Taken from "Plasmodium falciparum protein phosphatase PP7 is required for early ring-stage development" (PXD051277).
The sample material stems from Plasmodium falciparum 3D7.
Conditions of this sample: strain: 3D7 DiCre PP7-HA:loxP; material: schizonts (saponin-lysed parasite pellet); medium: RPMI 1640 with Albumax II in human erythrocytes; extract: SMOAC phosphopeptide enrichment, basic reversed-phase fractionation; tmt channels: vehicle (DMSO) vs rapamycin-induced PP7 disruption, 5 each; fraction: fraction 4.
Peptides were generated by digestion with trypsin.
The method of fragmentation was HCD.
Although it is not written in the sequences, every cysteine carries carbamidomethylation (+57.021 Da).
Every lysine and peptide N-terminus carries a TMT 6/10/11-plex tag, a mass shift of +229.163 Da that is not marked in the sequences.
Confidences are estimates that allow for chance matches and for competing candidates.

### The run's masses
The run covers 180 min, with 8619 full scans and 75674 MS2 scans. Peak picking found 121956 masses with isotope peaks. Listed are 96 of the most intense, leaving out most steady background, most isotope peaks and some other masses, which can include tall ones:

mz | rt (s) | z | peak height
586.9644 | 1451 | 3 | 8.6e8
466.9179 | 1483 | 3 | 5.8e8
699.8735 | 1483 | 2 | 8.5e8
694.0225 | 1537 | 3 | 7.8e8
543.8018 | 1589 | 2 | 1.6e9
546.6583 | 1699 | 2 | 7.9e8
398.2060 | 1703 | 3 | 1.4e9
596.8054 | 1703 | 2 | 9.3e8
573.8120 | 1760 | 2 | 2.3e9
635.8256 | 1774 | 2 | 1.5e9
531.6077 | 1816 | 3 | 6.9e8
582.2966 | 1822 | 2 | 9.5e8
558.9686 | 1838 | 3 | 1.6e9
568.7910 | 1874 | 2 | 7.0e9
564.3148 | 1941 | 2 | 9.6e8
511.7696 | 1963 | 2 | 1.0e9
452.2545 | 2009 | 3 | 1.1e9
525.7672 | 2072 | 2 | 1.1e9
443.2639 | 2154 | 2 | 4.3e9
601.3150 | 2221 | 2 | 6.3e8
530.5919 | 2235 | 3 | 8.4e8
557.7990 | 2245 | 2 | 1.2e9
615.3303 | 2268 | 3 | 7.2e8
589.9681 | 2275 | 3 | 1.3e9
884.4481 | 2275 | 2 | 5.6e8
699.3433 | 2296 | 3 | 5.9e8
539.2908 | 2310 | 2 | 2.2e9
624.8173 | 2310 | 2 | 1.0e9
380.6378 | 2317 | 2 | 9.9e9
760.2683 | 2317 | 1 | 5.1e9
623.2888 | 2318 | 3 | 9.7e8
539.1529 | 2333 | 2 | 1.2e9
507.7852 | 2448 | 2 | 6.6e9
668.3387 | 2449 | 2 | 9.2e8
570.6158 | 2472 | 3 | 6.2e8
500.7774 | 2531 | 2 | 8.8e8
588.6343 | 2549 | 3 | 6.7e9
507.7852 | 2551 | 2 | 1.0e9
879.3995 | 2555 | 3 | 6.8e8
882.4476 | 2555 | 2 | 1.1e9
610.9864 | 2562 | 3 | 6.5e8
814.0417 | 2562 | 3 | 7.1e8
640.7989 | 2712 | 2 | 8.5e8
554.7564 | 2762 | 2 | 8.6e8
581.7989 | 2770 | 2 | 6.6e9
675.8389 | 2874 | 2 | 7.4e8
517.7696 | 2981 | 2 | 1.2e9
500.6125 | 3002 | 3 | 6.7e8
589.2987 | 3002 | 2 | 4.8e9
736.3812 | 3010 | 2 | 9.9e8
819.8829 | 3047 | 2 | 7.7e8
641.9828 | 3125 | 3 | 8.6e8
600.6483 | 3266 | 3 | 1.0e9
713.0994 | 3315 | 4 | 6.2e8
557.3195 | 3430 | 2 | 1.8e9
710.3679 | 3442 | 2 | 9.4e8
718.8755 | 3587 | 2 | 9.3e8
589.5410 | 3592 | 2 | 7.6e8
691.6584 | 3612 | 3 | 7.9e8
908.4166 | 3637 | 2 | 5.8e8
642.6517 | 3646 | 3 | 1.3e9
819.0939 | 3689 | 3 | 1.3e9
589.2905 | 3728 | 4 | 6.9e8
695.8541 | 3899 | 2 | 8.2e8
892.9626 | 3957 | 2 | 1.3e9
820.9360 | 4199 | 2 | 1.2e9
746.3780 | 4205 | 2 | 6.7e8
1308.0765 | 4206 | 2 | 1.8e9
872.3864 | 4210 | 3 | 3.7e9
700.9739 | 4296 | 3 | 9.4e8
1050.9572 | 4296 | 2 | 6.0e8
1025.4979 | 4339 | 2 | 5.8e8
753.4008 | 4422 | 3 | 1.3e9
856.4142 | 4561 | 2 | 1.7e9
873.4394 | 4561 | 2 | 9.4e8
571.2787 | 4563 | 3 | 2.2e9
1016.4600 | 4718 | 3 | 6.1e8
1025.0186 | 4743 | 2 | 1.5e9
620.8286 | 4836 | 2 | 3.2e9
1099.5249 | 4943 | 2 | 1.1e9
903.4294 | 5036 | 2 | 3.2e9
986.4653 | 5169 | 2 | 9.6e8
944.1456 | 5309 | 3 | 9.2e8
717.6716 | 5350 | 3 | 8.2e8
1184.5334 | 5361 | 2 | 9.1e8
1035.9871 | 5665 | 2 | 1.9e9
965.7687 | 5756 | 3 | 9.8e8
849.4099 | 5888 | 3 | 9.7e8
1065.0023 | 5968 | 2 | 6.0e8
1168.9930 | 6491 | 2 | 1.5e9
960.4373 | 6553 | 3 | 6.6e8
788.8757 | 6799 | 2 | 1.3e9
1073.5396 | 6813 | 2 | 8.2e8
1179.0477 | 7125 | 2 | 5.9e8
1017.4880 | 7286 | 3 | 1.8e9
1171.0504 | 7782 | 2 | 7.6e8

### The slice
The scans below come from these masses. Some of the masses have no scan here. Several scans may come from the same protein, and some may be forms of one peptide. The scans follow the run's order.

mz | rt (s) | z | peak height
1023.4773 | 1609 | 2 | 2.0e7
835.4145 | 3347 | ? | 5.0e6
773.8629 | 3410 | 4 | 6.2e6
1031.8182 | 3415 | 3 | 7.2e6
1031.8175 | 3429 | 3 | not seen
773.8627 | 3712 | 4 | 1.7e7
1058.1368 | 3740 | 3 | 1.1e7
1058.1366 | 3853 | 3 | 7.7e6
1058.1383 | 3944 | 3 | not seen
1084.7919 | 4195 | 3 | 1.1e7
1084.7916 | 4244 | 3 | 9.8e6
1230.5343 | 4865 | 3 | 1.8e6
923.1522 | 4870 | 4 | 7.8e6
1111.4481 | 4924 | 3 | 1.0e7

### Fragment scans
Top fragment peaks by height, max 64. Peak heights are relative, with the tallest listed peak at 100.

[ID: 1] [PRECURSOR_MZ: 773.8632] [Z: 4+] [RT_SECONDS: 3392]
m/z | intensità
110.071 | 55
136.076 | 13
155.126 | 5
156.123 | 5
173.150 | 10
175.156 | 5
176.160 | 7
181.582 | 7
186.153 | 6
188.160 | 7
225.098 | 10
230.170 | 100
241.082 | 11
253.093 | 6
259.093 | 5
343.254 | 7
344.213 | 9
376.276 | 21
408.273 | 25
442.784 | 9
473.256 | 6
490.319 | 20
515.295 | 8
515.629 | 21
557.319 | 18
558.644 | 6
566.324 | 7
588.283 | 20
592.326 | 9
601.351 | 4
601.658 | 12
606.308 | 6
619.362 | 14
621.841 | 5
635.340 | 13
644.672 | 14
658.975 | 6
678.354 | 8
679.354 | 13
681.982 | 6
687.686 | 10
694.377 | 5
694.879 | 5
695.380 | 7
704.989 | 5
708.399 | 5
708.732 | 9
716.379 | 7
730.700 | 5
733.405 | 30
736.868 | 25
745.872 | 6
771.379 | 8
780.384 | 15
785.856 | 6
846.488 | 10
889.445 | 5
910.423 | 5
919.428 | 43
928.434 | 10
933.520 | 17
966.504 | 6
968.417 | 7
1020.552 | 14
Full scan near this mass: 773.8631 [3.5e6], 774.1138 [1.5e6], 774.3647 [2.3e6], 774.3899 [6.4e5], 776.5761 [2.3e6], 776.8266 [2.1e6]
Proposed sequence: IKDS(ph)NDEDDSYDHSSINENK (confident)
What each peak is: 376.276 is y1 +K, 490.319 is y2 +N, 619.362 is y3 +E, 733.405 is y4 +N, 846.488 is y5 +I, 933.520 is y6 +S, 1020.552 is y7 +S, 343.254 is b1 +I, 408.273 is b3++ +KD, 606.308 is b6++ +S(ph)ND, 785.856 is b9++ +EDD, 968.417 is b12++ +SYD, 601.351 is y3-H2O, 716.379 is y4-NH3, 442.784 is b4-H3PO4++, 557.319 is b6-H3PO4++, 621.841 is b7-H3PO4++, 679.354 is b8-H3PO4++, 736.868 is b9-H3PO4++, 780.384 is b10-H3PO4++, 919.428 is b12-H3PO4++, 225.098 is int HS, 253.093 is int DH, 110.071 is imm H, 136.076 is imm Y, 230.170 is cleaved tag

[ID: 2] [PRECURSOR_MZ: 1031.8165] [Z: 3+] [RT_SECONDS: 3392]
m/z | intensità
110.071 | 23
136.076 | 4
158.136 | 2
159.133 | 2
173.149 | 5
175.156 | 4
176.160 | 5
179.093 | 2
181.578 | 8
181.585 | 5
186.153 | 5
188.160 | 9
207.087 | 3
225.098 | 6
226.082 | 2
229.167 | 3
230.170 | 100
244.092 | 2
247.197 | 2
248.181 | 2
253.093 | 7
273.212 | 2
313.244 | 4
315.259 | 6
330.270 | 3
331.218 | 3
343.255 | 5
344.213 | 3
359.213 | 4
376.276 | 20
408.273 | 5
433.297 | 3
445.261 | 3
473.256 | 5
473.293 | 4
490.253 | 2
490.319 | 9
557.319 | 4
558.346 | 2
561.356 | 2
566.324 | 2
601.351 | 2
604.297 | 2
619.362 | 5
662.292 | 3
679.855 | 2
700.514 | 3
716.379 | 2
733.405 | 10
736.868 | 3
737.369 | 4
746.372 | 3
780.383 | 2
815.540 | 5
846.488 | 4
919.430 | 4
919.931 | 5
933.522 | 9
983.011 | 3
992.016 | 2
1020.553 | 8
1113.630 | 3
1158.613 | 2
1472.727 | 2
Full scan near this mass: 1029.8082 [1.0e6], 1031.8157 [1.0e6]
Proposed sequence: IKDS(ph)NDEDDSYDHSSINENK with an M+1 precursor (confident)
What each peak is: 376.276 is y1 +K, 490.319 is y2 +N, 619.362 is y3 +E, 733.405 is y4 +N, 846.488 is y5 +I, 933.522 is y6 +S, 1020.553 is y7 +S, 343.255 is b1 +I, 700.514 is b2 +K, 815.540 is b3 +D, 408.273 is b3++, 473.293 is y2-NH3, 601.351 is y3-H2O, 716.379 is y4-NH3, 1113.630 is b6-H3PO4, 557.319 is b6-H3PO4++, 1472.727 is b9-H3PO4, 736.868 is b9-H3PO4++, 780.383 is b10-H3PO4++, 919.430 is b12-H3PO4++, 315.259 is a1, 110.071 is imm H, 136.076 is imm Y, 230.170 is cleaved tag, 737.369 is b9-H3PO4++ isotope, 919.931 is b12-H3PO4++ isotope

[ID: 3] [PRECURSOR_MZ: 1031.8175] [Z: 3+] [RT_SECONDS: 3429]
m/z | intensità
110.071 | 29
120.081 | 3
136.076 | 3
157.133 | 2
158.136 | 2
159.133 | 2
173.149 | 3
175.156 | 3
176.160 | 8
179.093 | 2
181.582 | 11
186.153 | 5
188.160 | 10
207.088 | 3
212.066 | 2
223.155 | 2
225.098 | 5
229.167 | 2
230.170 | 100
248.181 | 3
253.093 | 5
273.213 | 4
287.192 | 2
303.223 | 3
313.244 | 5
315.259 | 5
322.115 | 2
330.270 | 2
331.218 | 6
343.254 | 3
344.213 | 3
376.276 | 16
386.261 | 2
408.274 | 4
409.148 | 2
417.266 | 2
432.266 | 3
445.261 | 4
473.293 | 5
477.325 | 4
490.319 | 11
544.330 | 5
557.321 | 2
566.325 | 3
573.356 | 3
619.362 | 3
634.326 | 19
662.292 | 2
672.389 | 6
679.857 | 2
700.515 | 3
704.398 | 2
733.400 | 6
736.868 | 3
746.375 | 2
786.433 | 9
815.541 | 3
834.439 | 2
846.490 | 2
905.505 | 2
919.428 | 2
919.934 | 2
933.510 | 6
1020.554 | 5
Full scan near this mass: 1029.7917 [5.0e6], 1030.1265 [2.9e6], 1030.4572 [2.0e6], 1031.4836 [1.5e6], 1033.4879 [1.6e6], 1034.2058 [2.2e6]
Proposed sequence: IKDS(ph)NDEDDSYDHSSINENK with an M+1 precursor (fairly confident); IKDSNDEDDS(ph)YDHSSINENK with an M+1 precursor (doubtful)
What each peak is (best match): 376.276 is y1 +K, 490.319 is y2 +N, 619.362 is y3 +E, 733.400 is y4 +N, 846.490 is y5 +I, 1020.554 is y7 +SS, 343.254 is b1 +I, 700.515 is b2 +K, 815.541 is b3 +D, 408.274 is b3++, 473.293 is y2-NH3, 557.321 is b6-H3PO4++, 736.868 is b9-H3PO4++, 919.428 is b12-H3PO4++, 315.259 is a1, 110.071 is imm H, 136.076 is imm Y, 230.170 is cleaved tag, 919.934 is b12-H3PO4++ isotope

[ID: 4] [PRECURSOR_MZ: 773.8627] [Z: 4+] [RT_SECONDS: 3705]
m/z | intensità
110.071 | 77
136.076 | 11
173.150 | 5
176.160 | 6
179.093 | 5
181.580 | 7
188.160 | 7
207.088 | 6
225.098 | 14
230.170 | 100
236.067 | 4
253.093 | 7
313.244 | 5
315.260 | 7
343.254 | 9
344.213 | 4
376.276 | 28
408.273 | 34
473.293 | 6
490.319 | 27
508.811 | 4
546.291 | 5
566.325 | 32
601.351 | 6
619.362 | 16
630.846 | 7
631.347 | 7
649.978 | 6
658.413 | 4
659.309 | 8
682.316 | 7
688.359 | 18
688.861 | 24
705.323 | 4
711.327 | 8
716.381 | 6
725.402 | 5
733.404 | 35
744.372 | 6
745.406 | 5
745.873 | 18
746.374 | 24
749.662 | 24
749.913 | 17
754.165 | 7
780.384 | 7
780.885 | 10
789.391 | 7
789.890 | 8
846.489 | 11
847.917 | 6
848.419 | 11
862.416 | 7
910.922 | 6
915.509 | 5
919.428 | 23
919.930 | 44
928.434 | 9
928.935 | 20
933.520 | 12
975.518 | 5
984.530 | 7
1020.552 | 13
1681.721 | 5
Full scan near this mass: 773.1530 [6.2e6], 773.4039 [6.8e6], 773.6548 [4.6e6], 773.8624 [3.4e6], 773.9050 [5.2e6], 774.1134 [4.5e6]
Same precursor as scan 1, but 5 min later. A modification may sit on another residue here, which would move the fragments between the two sites. Recurring here: that scan's b3++, y1, y2, y3, y4, y5, y6 and y7.
Proposed sequence: IKDSNDEDDS(ph)YDHSSINENK (fairly confident); IKDSNDEDDSY(ph)DHSSINENK (doubtful)
What each peak is (best match): 376.276 is y1 +K, 490.319 is y2 +N, 619.362 is y3 +E, 733.404 is y4 +N, 846.489 is y5 +I, 933.520 is y6 +S, 1020.552 is y7 +S, 343.254 is b1 +I, 408.273 is b3++ +KD, 508.811 is b5++ +SN, 566.325 is b6++ +D, 630.846 is b7++ +E, 688.359 is b8++ +D, 745.873 is b9++ +D, 749.662 is b15+++, 473.293 is y2-NH3, 601.351 is y3-H2O, 716.381 is y4-NH3, 915.509 is y6-H2O, 780.384 is b10-H3PO4++, 919.428 is b12-H3PO4++, 315.260 is a1, 207.088 is int HS-H2O, 225.098 is int HS, 253.093 is int DH, 110.071 is imm H, 136.076 is imm Y, 230.170 is cleaved tag, 631.347 is b7++ isotope, 688.861 is b8++ isotope, 746.374 is b9++ isotope, 780.885 is b10-H3PO4++ isotope, 919.930 is b12-H3PO4++ isotope

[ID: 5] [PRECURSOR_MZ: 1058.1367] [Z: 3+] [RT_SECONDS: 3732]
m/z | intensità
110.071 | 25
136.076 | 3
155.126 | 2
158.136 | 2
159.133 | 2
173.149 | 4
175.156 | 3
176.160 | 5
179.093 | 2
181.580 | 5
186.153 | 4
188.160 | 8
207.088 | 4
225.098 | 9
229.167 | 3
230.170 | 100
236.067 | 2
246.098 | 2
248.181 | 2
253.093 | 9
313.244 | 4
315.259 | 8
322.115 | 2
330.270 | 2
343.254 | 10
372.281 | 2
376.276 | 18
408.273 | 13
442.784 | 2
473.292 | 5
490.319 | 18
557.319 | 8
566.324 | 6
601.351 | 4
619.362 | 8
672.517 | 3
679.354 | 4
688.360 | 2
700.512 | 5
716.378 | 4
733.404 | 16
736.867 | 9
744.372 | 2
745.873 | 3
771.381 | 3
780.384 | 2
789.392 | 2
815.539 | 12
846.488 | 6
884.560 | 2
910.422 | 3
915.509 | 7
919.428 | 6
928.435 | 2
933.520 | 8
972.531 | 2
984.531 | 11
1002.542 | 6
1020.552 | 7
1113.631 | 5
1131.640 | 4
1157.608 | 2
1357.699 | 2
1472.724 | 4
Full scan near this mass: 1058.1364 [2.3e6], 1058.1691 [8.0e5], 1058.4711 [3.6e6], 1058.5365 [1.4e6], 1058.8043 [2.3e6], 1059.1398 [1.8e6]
Relative to scan 1, the neutral mass is about 79.96 Da heavier. Recurring here: scan 1's b3++, y1, y2, y3, y4, y5, y6 and y7.
Proposed sequence: IKDS(ph)NDEDDSY(ph)DHSSINENK (tentative); IKDS(ph)NDEDDS(ph)YDHSSINENK (doubtful); IKDS(ph)NDEDDSYDHS(ph)SINENK (doubtful); IKDS(ph)NDEDDSYDHSS(ph)INENK (doubtful)
What each peak is (best match): 376.276 is y1 +K, 490.319 is y2 +N, 619.362 is y3 +E, 733.404 is y4 +N, 846.488 is y5 +I, 933.520 is y6 +S, 1020.552 is y7 +S, 1157.608 is y8 +H, 343.254 is b1 +I, 700.512 is b2 +K, 815.539 is b3 +D, 408.273 is b3++, 473.292 is y2-NH3, 601.351 is y3-H2O, 716.378 is y4-NH3, 915.509 is y6-H2O, 1002.542 is y7-H2O, 884.560 is b4-H3PO4, 442.784 is b4-H3PO4++, 1113.631 is b6-H3PO4, 557.319 is b6-H3PO4++, 1357.699 is b8-H3PO4, 679.354 is b8-H3PO4++, 1472.724 is b9-H3PO4, 736.867 is b9-H3PO4++, 780.384 is b10-H3PO4++, 315.259 is a1, 672.517 is a2, 207.088 is int HS-H2O, 225.098 is int HS, 253.093 is int DH, 110.071 is imm H, 136.076 is imm Y, 230.170 is cleaved tag

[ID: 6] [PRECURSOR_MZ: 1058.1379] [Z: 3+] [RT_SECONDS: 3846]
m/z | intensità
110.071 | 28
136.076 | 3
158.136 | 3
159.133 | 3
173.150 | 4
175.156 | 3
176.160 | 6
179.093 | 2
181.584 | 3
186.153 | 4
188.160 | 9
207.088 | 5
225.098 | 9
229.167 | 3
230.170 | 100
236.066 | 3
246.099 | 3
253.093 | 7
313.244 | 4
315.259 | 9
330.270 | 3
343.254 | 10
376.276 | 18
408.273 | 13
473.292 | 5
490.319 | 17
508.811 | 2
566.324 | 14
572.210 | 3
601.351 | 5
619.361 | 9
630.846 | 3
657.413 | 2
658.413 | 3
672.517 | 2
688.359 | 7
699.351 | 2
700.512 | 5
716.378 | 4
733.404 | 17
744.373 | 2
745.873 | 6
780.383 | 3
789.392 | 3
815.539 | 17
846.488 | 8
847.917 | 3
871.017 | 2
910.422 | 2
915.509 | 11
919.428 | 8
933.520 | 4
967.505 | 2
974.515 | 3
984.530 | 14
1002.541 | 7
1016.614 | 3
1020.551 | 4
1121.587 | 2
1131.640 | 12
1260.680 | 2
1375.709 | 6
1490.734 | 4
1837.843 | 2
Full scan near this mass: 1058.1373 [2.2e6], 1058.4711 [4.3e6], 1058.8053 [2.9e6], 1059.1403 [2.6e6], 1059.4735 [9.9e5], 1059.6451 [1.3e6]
Relative to scan 1, the neutral mass is about 79.97 Da heavier. Shared peaks include scan 1's b1, b3++, y1, y2, y3, y4, y5 and y6.
Proposed sequence: IKDSNDEDDS(ph)YDHS(ph)SINENK (tentative); IKDSNDEDDS(ph)YDHSS(ph)INENK (tentative)
What each peak is (best match): 376.276 is y1 +K, 490.319 is y2 +N, 619.361 is y3 +E, 733.404 is y4 +N, 846.488 is y5 +I, 933.520 is y6 +S, 343.254 is b1 +I, 700.512 is b2 +K, 815.539 is b3 +D, 408.273 is b3++, 1016.614 is b5 +SN, 508.811 is b5++, 1131.640 is b6 +D, 566.324 is b6++, 1260.680 is b7 +E, 630.846 is b7++, 1375.709 is b8 +D, 688.359 is b8++, 1490.734 is b9 +D, 745.873 is b9++, 473.292 is y2-NH3, 601.351 is y3-H2O, 716.378 is y4-NH3, 915.509 is y6-H2O, 1002.541 is y7-H3PO4, 780.383 is b10-H3PO4++, 1837.843 is b12-H3PO4, 919.428 is b12-H3PO4++, 315.259 is a1, 672.517 is a2, 225.098 is int DH-CO, 253.093 is int DH, 110.071 is imm H, 136.076 is imm Y, 230.170 is cleaved tag

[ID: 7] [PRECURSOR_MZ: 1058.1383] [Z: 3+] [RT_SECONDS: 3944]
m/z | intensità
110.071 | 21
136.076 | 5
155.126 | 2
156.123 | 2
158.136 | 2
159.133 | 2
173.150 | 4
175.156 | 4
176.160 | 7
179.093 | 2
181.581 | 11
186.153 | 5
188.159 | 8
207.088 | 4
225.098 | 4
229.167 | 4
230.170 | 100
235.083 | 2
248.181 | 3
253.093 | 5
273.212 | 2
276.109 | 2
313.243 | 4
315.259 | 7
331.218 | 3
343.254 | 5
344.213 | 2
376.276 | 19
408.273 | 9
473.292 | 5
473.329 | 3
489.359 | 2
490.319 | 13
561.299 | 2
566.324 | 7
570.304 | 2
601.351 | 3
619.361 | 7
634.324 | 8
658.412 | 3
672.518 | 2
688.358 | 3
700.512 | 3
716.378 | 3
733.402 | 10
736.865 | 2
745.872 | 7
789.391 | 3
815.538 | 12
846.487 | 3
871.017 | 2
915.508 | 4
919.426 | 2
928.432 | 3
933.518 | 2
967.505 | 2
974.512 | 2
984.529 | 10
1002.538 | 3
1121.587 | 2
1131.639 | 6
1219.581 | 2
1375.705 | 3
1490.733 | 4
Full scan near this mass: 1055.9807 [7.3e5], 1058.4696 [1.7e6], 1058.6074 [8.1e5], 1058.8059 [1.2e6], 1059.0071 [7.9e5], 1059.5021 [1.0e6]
Against scan 1, the neutral mass is about 79.97 Da heavier. Shared peaks include scan 1's b1, b3++, y1, y2, y3, y4, y5 and y6.
Proposed sequence: IKDSNDEDDS(ph)YDHS(ph)SINENK (tentative); IKDSNDEDDSY(ph)DHS(ph)SINENK (doubtful); IKDSNDEDDS(ph)YDHSS(ph)INENK (doubtful); IKDSNDEDDSY(ph)DHSS(ph)INENK (doubtful)
What each peak is (best match): 376.276 is y1 +K, 490.319 is y2 +N, 619.361 is y3 +E, 733.402 is y4 +N, 846.487 is y5 +I, 933.518 is y6 +S, 343.254 is b1 +I, 700.512 is b2 +K, 815.538 is b3 +D, 408.273 is b3++, 1131.639 is b6 +SND, 566.324 is b6++, 1375.705 is b8 +ED, 688.358 is b8++, 1490.733 is b9 +D, 745.872 is b9++, 473.292 is y2-NH3, 601.351 is y3-H2O, 716.378 is y4-NH3, 915.508 is y6-H2O, 1002.538 is y7-H3PO4, 570.304 is y8-H3PO4++, 736.865 is b9-H2O++, 919.426 is b12-H3PO4++, 315.259 is a1, 672.518 is a2, 225.098 is int DH-CO, 253.093 is int DH, 110.071 is imm H, 136.076 is imm Y, 230.170 is cleaved tag

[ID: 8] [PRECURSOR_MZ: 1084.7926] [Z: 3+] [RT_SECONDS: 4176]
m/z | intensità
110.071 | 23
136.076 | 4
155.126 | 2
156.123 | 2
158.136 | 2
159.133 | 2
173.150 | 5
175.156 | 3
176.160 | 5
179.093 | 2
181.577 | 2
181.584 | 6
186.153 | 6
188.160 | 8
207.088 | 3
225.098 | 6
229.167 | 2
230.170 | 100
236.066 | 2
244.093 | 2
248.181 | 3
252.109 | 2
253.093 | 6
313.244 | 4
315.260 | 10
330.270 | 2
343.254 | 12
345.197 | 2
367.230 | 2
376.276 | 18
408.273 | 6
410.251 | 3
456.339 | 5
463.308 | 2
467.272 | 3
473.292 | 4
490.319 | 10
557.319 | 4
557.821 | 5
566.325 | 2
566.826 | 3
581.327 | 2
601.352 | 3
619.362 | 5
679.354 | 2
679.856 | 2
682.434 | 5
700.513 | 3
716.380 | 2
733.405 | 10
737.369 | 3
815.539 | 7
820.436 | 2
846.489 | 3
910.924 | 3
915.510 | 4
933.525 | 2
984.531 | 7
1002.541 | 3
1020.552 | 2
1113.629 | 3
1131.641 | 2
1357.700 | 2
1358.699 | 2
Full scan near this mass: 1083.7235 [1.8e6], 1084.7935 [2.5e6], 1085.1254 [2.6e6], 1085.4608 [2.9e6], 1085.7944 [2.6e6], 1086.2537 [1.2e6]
Against scan 1, the neutral mass is about 159.93 Da heavier. Shared peaks include scan 1's b3++, y1, y2, y3, y4, y5, y6 and y7.
Proposed sequence: IKDS(ph)NDEDDS(ph)Y(ph)DHSSINENK (tentative); IKDS(ph)NDEDDSY(ph)DHS(ph)SINENK (doubtful); IKDS(ph)NDEDDSY(ph)DHSS(ph)INENK (doubtful); IKDS(ph)NDEDDS(ph)YDHS(ph)SINENK (doubtful)
What each peak is (best match): 376.276 is y1 +K, 490.319 is y2 +N, 619.362 is y3 +E, 733.405 is y4 +N, 846.489 is y5 +I, 933.525 is y6 +S, 1020.552 is y7 +S, 343.254 is b1 +I, 700.513 is b2 +K, 815.539 is b3 +D, 408.273 is b3++, 473.292 is y2-NH3, 601.352 is y3-H2O, 716.380 is y4-NH3, 915.510 is y6-H2O, 1002.541 is y7-H2O, 1113.629 is b6-H3PO4, 557.319 is b6-H3PO4++, 1357.700 is b8-H3PO4, 679.354 is b8-H3PO4++, 315.260 is a1, 110.071 is imm H, 136.076 is imm Y, 230.170 is cleaved tag, 557.821 is b6-H3PO4++ isotope, 679.856 is b8-H3PO4++ isotope, 1358.699 is b8-H3PO4 isotope

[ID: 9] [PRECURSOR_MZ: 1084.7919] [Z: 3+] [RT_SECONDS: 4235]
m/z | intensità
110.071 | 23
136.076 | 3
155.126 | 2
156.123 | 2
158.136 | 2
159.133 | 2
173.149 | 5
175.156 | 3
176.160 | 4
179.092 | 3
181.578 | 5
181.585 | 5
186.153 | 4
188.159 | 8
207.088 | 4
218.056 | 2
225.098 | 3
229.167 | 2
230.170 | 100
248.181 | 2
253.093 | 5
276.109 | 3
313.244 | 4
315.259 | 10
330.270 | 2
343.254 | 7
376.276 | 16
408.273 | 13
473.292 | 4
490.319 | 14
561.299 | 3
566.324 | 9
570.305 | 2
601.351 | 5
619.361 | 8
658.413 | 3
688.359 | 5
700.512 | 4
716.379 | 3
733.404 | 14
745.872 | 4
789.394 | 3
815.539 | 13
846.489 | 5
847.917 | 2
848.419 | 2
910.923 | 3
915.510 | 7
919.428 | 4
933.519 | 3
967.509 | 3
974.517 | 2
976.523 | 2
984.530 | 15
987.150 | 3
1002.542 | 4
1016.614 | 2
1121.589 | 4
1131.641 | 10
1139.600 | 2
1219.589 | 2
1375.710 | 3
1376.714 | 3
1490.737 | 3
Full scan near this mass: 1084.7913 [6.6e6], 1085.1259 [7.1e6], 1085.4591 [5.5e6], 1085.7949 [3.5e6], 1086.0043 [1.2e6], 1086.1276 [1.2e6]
Compared with scan 1, this peptide measures about 159.93 Da heavier. Recurring here: that scan's b1, b3++, y1, y2, y3, y4, y5 and y6.
Proposed sequence: IKDSNDEDDS(ph)Y(ph)DHS(ph)SINENK (tentative); IKDSNDEDDS(ph)Y(ph)DHSS(ph)INENK (doubtful)
What each peak is (best match): 376.276 is y1 +K, 490.319 is y2 +N, 619.361 is y3 +E, 733.404 is y4 +N, 846.489 is y5 +I, 933.519 is y6 +S, 343.254 is b1 +I, 700.512 is b2 +K, 815.539 is b3 +D, 408.273 is b3++, 1016.614 is b5 +SN, 1131.641 is b6 +D, 566.324 is b6++, 1375.710 is b8 +ED, 688.359 is b8++, 1490.737 is b9 +D, 745.872 is b9++, 473.292 is y2-NH3, 601.351 is y3-H2O, 716.379 is y4-NH3, 915.510 is y6-H2O, 1002.542 is y7-H3PO4, 1139.600 is y8-H3PO4, 570.305 is y8-H3PO4++, 315.259 is a1, 225.098 is int DH-CO, 253.093 is int DH, 110.071 is imm H, 136.076 is imm Y, 230.170 is cleaved tag, 1376.714 is b8 isotope

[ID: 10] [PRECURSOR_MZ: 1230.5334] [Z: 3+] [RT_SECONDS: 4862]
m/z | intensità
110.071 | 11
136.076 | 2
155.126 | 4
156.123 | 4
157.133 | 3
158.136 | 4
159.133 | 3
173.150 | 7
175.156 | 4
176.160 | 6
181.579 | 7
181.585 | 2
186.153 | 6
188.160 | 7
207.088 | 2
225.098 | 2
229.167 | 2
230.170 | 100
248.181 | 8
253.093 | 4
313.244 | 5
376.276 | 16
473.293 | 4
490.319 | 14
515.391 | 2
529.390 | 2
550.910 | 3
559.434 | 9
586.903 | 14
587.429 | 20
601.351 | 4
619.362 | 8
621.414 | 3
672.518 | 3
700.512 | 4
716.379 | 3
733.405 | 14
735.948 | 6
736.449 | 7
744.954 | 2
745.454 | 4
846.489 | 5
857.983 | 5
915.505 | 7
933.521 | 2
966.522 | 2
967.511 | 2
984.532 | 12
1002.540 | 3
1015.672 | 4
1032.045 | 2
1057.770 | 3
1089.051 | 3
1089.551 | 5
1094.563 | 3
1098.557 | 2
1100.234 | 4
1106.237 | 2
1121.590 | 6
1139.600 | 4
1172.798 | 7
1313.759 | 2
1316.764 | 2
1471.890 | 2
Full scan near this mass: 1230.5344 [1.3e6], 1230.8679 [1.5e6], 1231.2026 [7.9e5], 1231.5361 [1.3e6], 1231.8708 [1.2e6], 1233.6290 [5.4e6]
Compared with scan 1, the neutral mass is about 597.15 Da heavier. Recurring here: scan 1's y1, y2, y3, y4, y5 and y6.
Proposed sequence: KIKDS(ph)NDEDDS(ph)Y(ph)DHS(ph)SINENK (fairly confident); KIKDS(ph)NDEDDS(ph)Y(ph)DHSS(ph)INENK (doubtful)
What each peak is (best match): 376.276 is y1 +K, 490.319 is y2 +N, 619.362 is y3 +E, 733.405 is y4 +N, 846.489 is y5 +I, 933.521 is y6 +S, 587.429 is b1 +K, 700.512 is b2 +I, 1057.770 is b3 +K, 529.390 is b3++, 1172.798 is b4 +D, 586.903 is b4++, 473.293 is y2-NH3, 601.351 is y3-H2O, 716.379 is y4-NH3, 915.505 is y6-H2O, 1002.540 is y7-H3PO4, 1139.600 is y8-H3PO4, 621.414 is b5-H3PO4++, 735.948 is b7-H3PO4++, 857.983 is b9-H3PO4++, 559.434 is a1, 672.518 is a2, 225.098 is int DH-CO, 253.093 is int DH, 110.071 is imm H, 136.076 is imm Y, 230.170 is cleaved tag, 736.449 is b7-H3PO4++ isotope

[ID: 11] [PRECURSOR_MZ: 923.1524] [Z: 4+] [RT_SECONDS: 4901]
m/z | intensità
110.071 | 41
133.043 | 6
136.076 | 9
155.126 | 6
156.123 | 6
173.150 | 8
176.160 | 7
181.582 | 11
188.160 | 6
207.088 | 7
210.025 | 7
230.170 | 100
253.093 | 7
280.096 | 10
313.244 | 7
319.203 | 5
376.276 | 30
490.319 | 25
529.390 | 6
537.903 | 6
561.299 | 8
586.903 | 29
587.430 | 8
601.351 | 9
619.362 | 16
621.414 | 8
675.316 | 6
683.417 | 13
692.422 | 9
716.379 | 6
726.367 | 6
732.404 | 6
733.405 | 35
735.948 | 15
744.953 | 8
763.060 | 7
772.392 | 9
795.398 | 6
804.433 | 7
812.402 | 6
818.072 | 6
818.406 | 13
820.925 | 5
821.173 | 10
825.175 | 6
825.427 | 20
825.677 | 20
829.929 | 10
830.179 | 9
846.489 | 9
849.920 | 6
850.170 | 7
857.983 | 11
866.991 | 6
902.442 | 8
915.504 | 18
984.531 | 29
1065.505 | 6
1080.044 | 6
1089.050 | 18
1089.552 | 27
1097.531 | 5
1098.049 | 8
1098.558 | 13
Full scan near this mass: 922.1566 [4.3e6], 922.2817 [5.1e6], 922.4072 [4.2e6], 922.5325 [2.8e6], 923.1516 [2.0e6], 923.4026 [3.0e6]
Proposed sequence: KIKDS(ph)NDEDDS(ph)YDHS(ph)S(ph)INENK (tentative); KIKDS(ph)NDEDDSY(ph)DHS(ph)S(ph)INENK (doubtful); KIKDS(ph)NDEDDS(ph)Y(ph)DHSS(ph)INENK (doubtful); KIKDS(ph)NDEDDS(ph)Y(ph)DHS(ph)SINENK (doubtful)
What each peak is (best match): 376.276 is y1 +K, 490.319 is y2 +N, 619.362 is y3 +E, 733.405 is y4 +N, 846.489 is y5 +I, 587.430 is b1 +K, 529.390 is b3++ +IK, 586.903 is b4++ +D, 601.351 is y3-H2O, 716.379 is y4-NH3, 915.504 is y6-H3PO4, 621.414 is b5-H3PO4++, 735.948 is b7-H3PO4++, 857.983 is b9-H3PO4++, 110.071 is imm H, 136.076 is imm Y, 230.170 is cleaved tag

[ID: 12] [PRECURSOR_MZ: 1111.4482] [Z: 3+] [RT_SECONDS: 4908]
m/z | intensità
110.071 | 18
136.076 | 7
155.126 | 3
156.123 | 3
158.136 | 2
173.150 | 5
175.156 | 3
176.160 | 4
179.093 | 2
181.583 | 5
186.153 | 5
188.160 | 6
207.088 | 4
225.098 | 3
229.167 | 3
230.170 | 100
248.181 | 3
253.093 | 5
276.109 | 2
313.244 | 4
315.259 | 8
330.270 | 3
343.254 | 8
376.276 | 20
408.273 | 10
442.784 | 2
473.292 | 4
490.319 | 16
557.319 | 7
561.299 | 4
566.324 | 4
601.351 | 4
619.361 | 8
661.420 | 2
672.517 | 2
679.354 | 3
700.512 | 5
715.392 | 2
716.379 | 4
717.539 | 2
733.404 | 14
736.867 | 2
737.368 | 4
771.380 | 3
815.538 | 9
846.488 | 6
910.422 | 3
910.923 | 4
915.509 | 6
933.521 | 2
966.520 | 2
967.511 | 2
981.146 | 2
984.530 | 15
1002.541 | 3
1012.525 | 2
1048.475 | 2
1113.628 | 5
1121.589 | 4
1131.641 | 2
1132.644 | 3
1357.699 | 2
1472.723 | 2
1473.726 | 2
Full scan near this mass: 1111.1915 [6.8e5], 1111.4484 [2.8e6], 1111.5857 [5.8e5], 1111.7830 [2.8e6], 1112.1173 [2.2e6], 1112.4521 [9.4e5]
Against scan 1, this peptide measures about 239.90 Da heavier. Recurring here: that scan's b1, b3++, y1, y2, y3, y4, y5 and y6.
Proposed sequence: IKDS(ph)NDEDDS(ph)Y(ph)DHS(ph)SINENK (tentative); IKDS(ph)NDEDDS(ph)Y(ph)DHSS(ph)INENK (doubtful)
What each peak is (best match): 376.276 is y1 +K, 490.319 is y2 +N, 619.361 is y3 +E, 733.404 is y4 +N, 846.488 is y5 +I, 933.521 is y6 +S, 343.254 is b1 +I, 700.512 is b2 +K, 815.538 is b3 +D, 408.273 is b3++, 473.292 is y2-NH3, 601.351 is y3-H2O, 715.392 is y4-H2O, 716.379 is y4-NH3, 915.509 is y6-H2O, 1002.541 is y7-H3PO4, 442.784 is b4-H3PO4++, 1113.628 is b6-H3PO4, 557.319 is b6-H3PO4++, 1357.699 is b8-H3PO4, 679.354 is b8-H3PO4++, 1472.723 is b9-H3PO4, 736.867 is b9-H3PO4++, 315.259 is a1, 672.517 is a2, 225.098 is int DH-CO, 253.093 is int DH, 110.071 is imm H, 136.076 is imm Y, 230.170 is cleaved tag, 737.368 is b9-H3PO4++ isotope, 1473.726 is b9-H3PO4 isotope

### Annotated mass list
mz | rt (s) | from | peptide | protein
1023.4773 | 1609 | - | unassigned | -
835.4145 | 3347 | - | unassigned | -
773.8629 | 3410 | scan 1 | IKDS(ph)NDEDDSYDHSSINENK | Transcription elongation factor SPT6, putative (Q8IM32)
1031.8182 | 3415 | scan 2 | IKDS(ph)NDEDDSYDHSSINENK with an M+1 precursor | Transcription elongation factor SPT6, putative (Q8IM32)
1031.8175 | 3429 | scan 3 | IKDS(ph)NDEDDSYDHSSINENK with an M+1 precursor (site uncertain) | Transcription elongation factor SPT6, putative (Q8IM32)
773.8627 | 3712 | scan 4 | IKDSNDEDDS(ph)YDHSSINENK (site uncertain) | Transcription elongation factor SPT6, putative (Q8IM32)
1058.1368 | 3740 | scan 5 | IKDS(ph)NDEDDSY(ph)DHSSINENK (site uncertain) | Transcription elongation factor SPT6, putative (Q8IM32)
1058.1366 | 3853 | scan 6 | IKDSNDEDDS(ph)YDHS(ph)SINENK (site uncertain) | Transcription elongation factor SPT6, putative (Q8IM32)
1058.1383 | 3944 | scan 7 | IKDSNDEDDS(ph)YDHS(ph)SINENK (site uncertain) | Transcription elongation factor SPT6, putative (Q8IM32)
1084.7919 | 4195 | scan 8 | IKDS(ph)NDEDDS(ph)Y(ph)DHSSINENK (site uncertain) | Transcription elongation factor SPT6, putative (Q8IM32)
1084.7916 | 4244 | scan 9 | IKDSNDEDDS(ph)Y(ph)DHS(ph)SINENK (site uncertain) | Transcription elongation factor SPT6, putative (Q8IM32)
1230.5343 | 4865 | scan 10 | KIKDS(ph)NDEDDS(ph)Y(ph)DHS(ph)SINENK (site uncertain) | Transcription elongation factor SPT6, putative (Q8IM32)
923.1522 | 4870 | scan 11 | KIKDS(ph)NDEDDS(ph)YDHS(ph)S(ph)INENK (site uncertain) | Transcription elongation factor SPT6, putative (Q8IM32)
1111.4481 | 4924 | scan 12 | IKDS(ph)NDEDDS(ph)Y(ph)DHS(ph)SINENK (site uncertain) | Transcription elongation factor SPT6, putative (Q8IM32)

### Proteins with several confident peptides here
- Scans 1, 2, 3, 4, 5, 6, 7, 8, 9, 10, 11 and 12: 2 peptides of Transcription elongation factor SPT6, putative (PF3D7_1406200, Q8IM32). These scans cover residues 389-409 of its 2820 residues.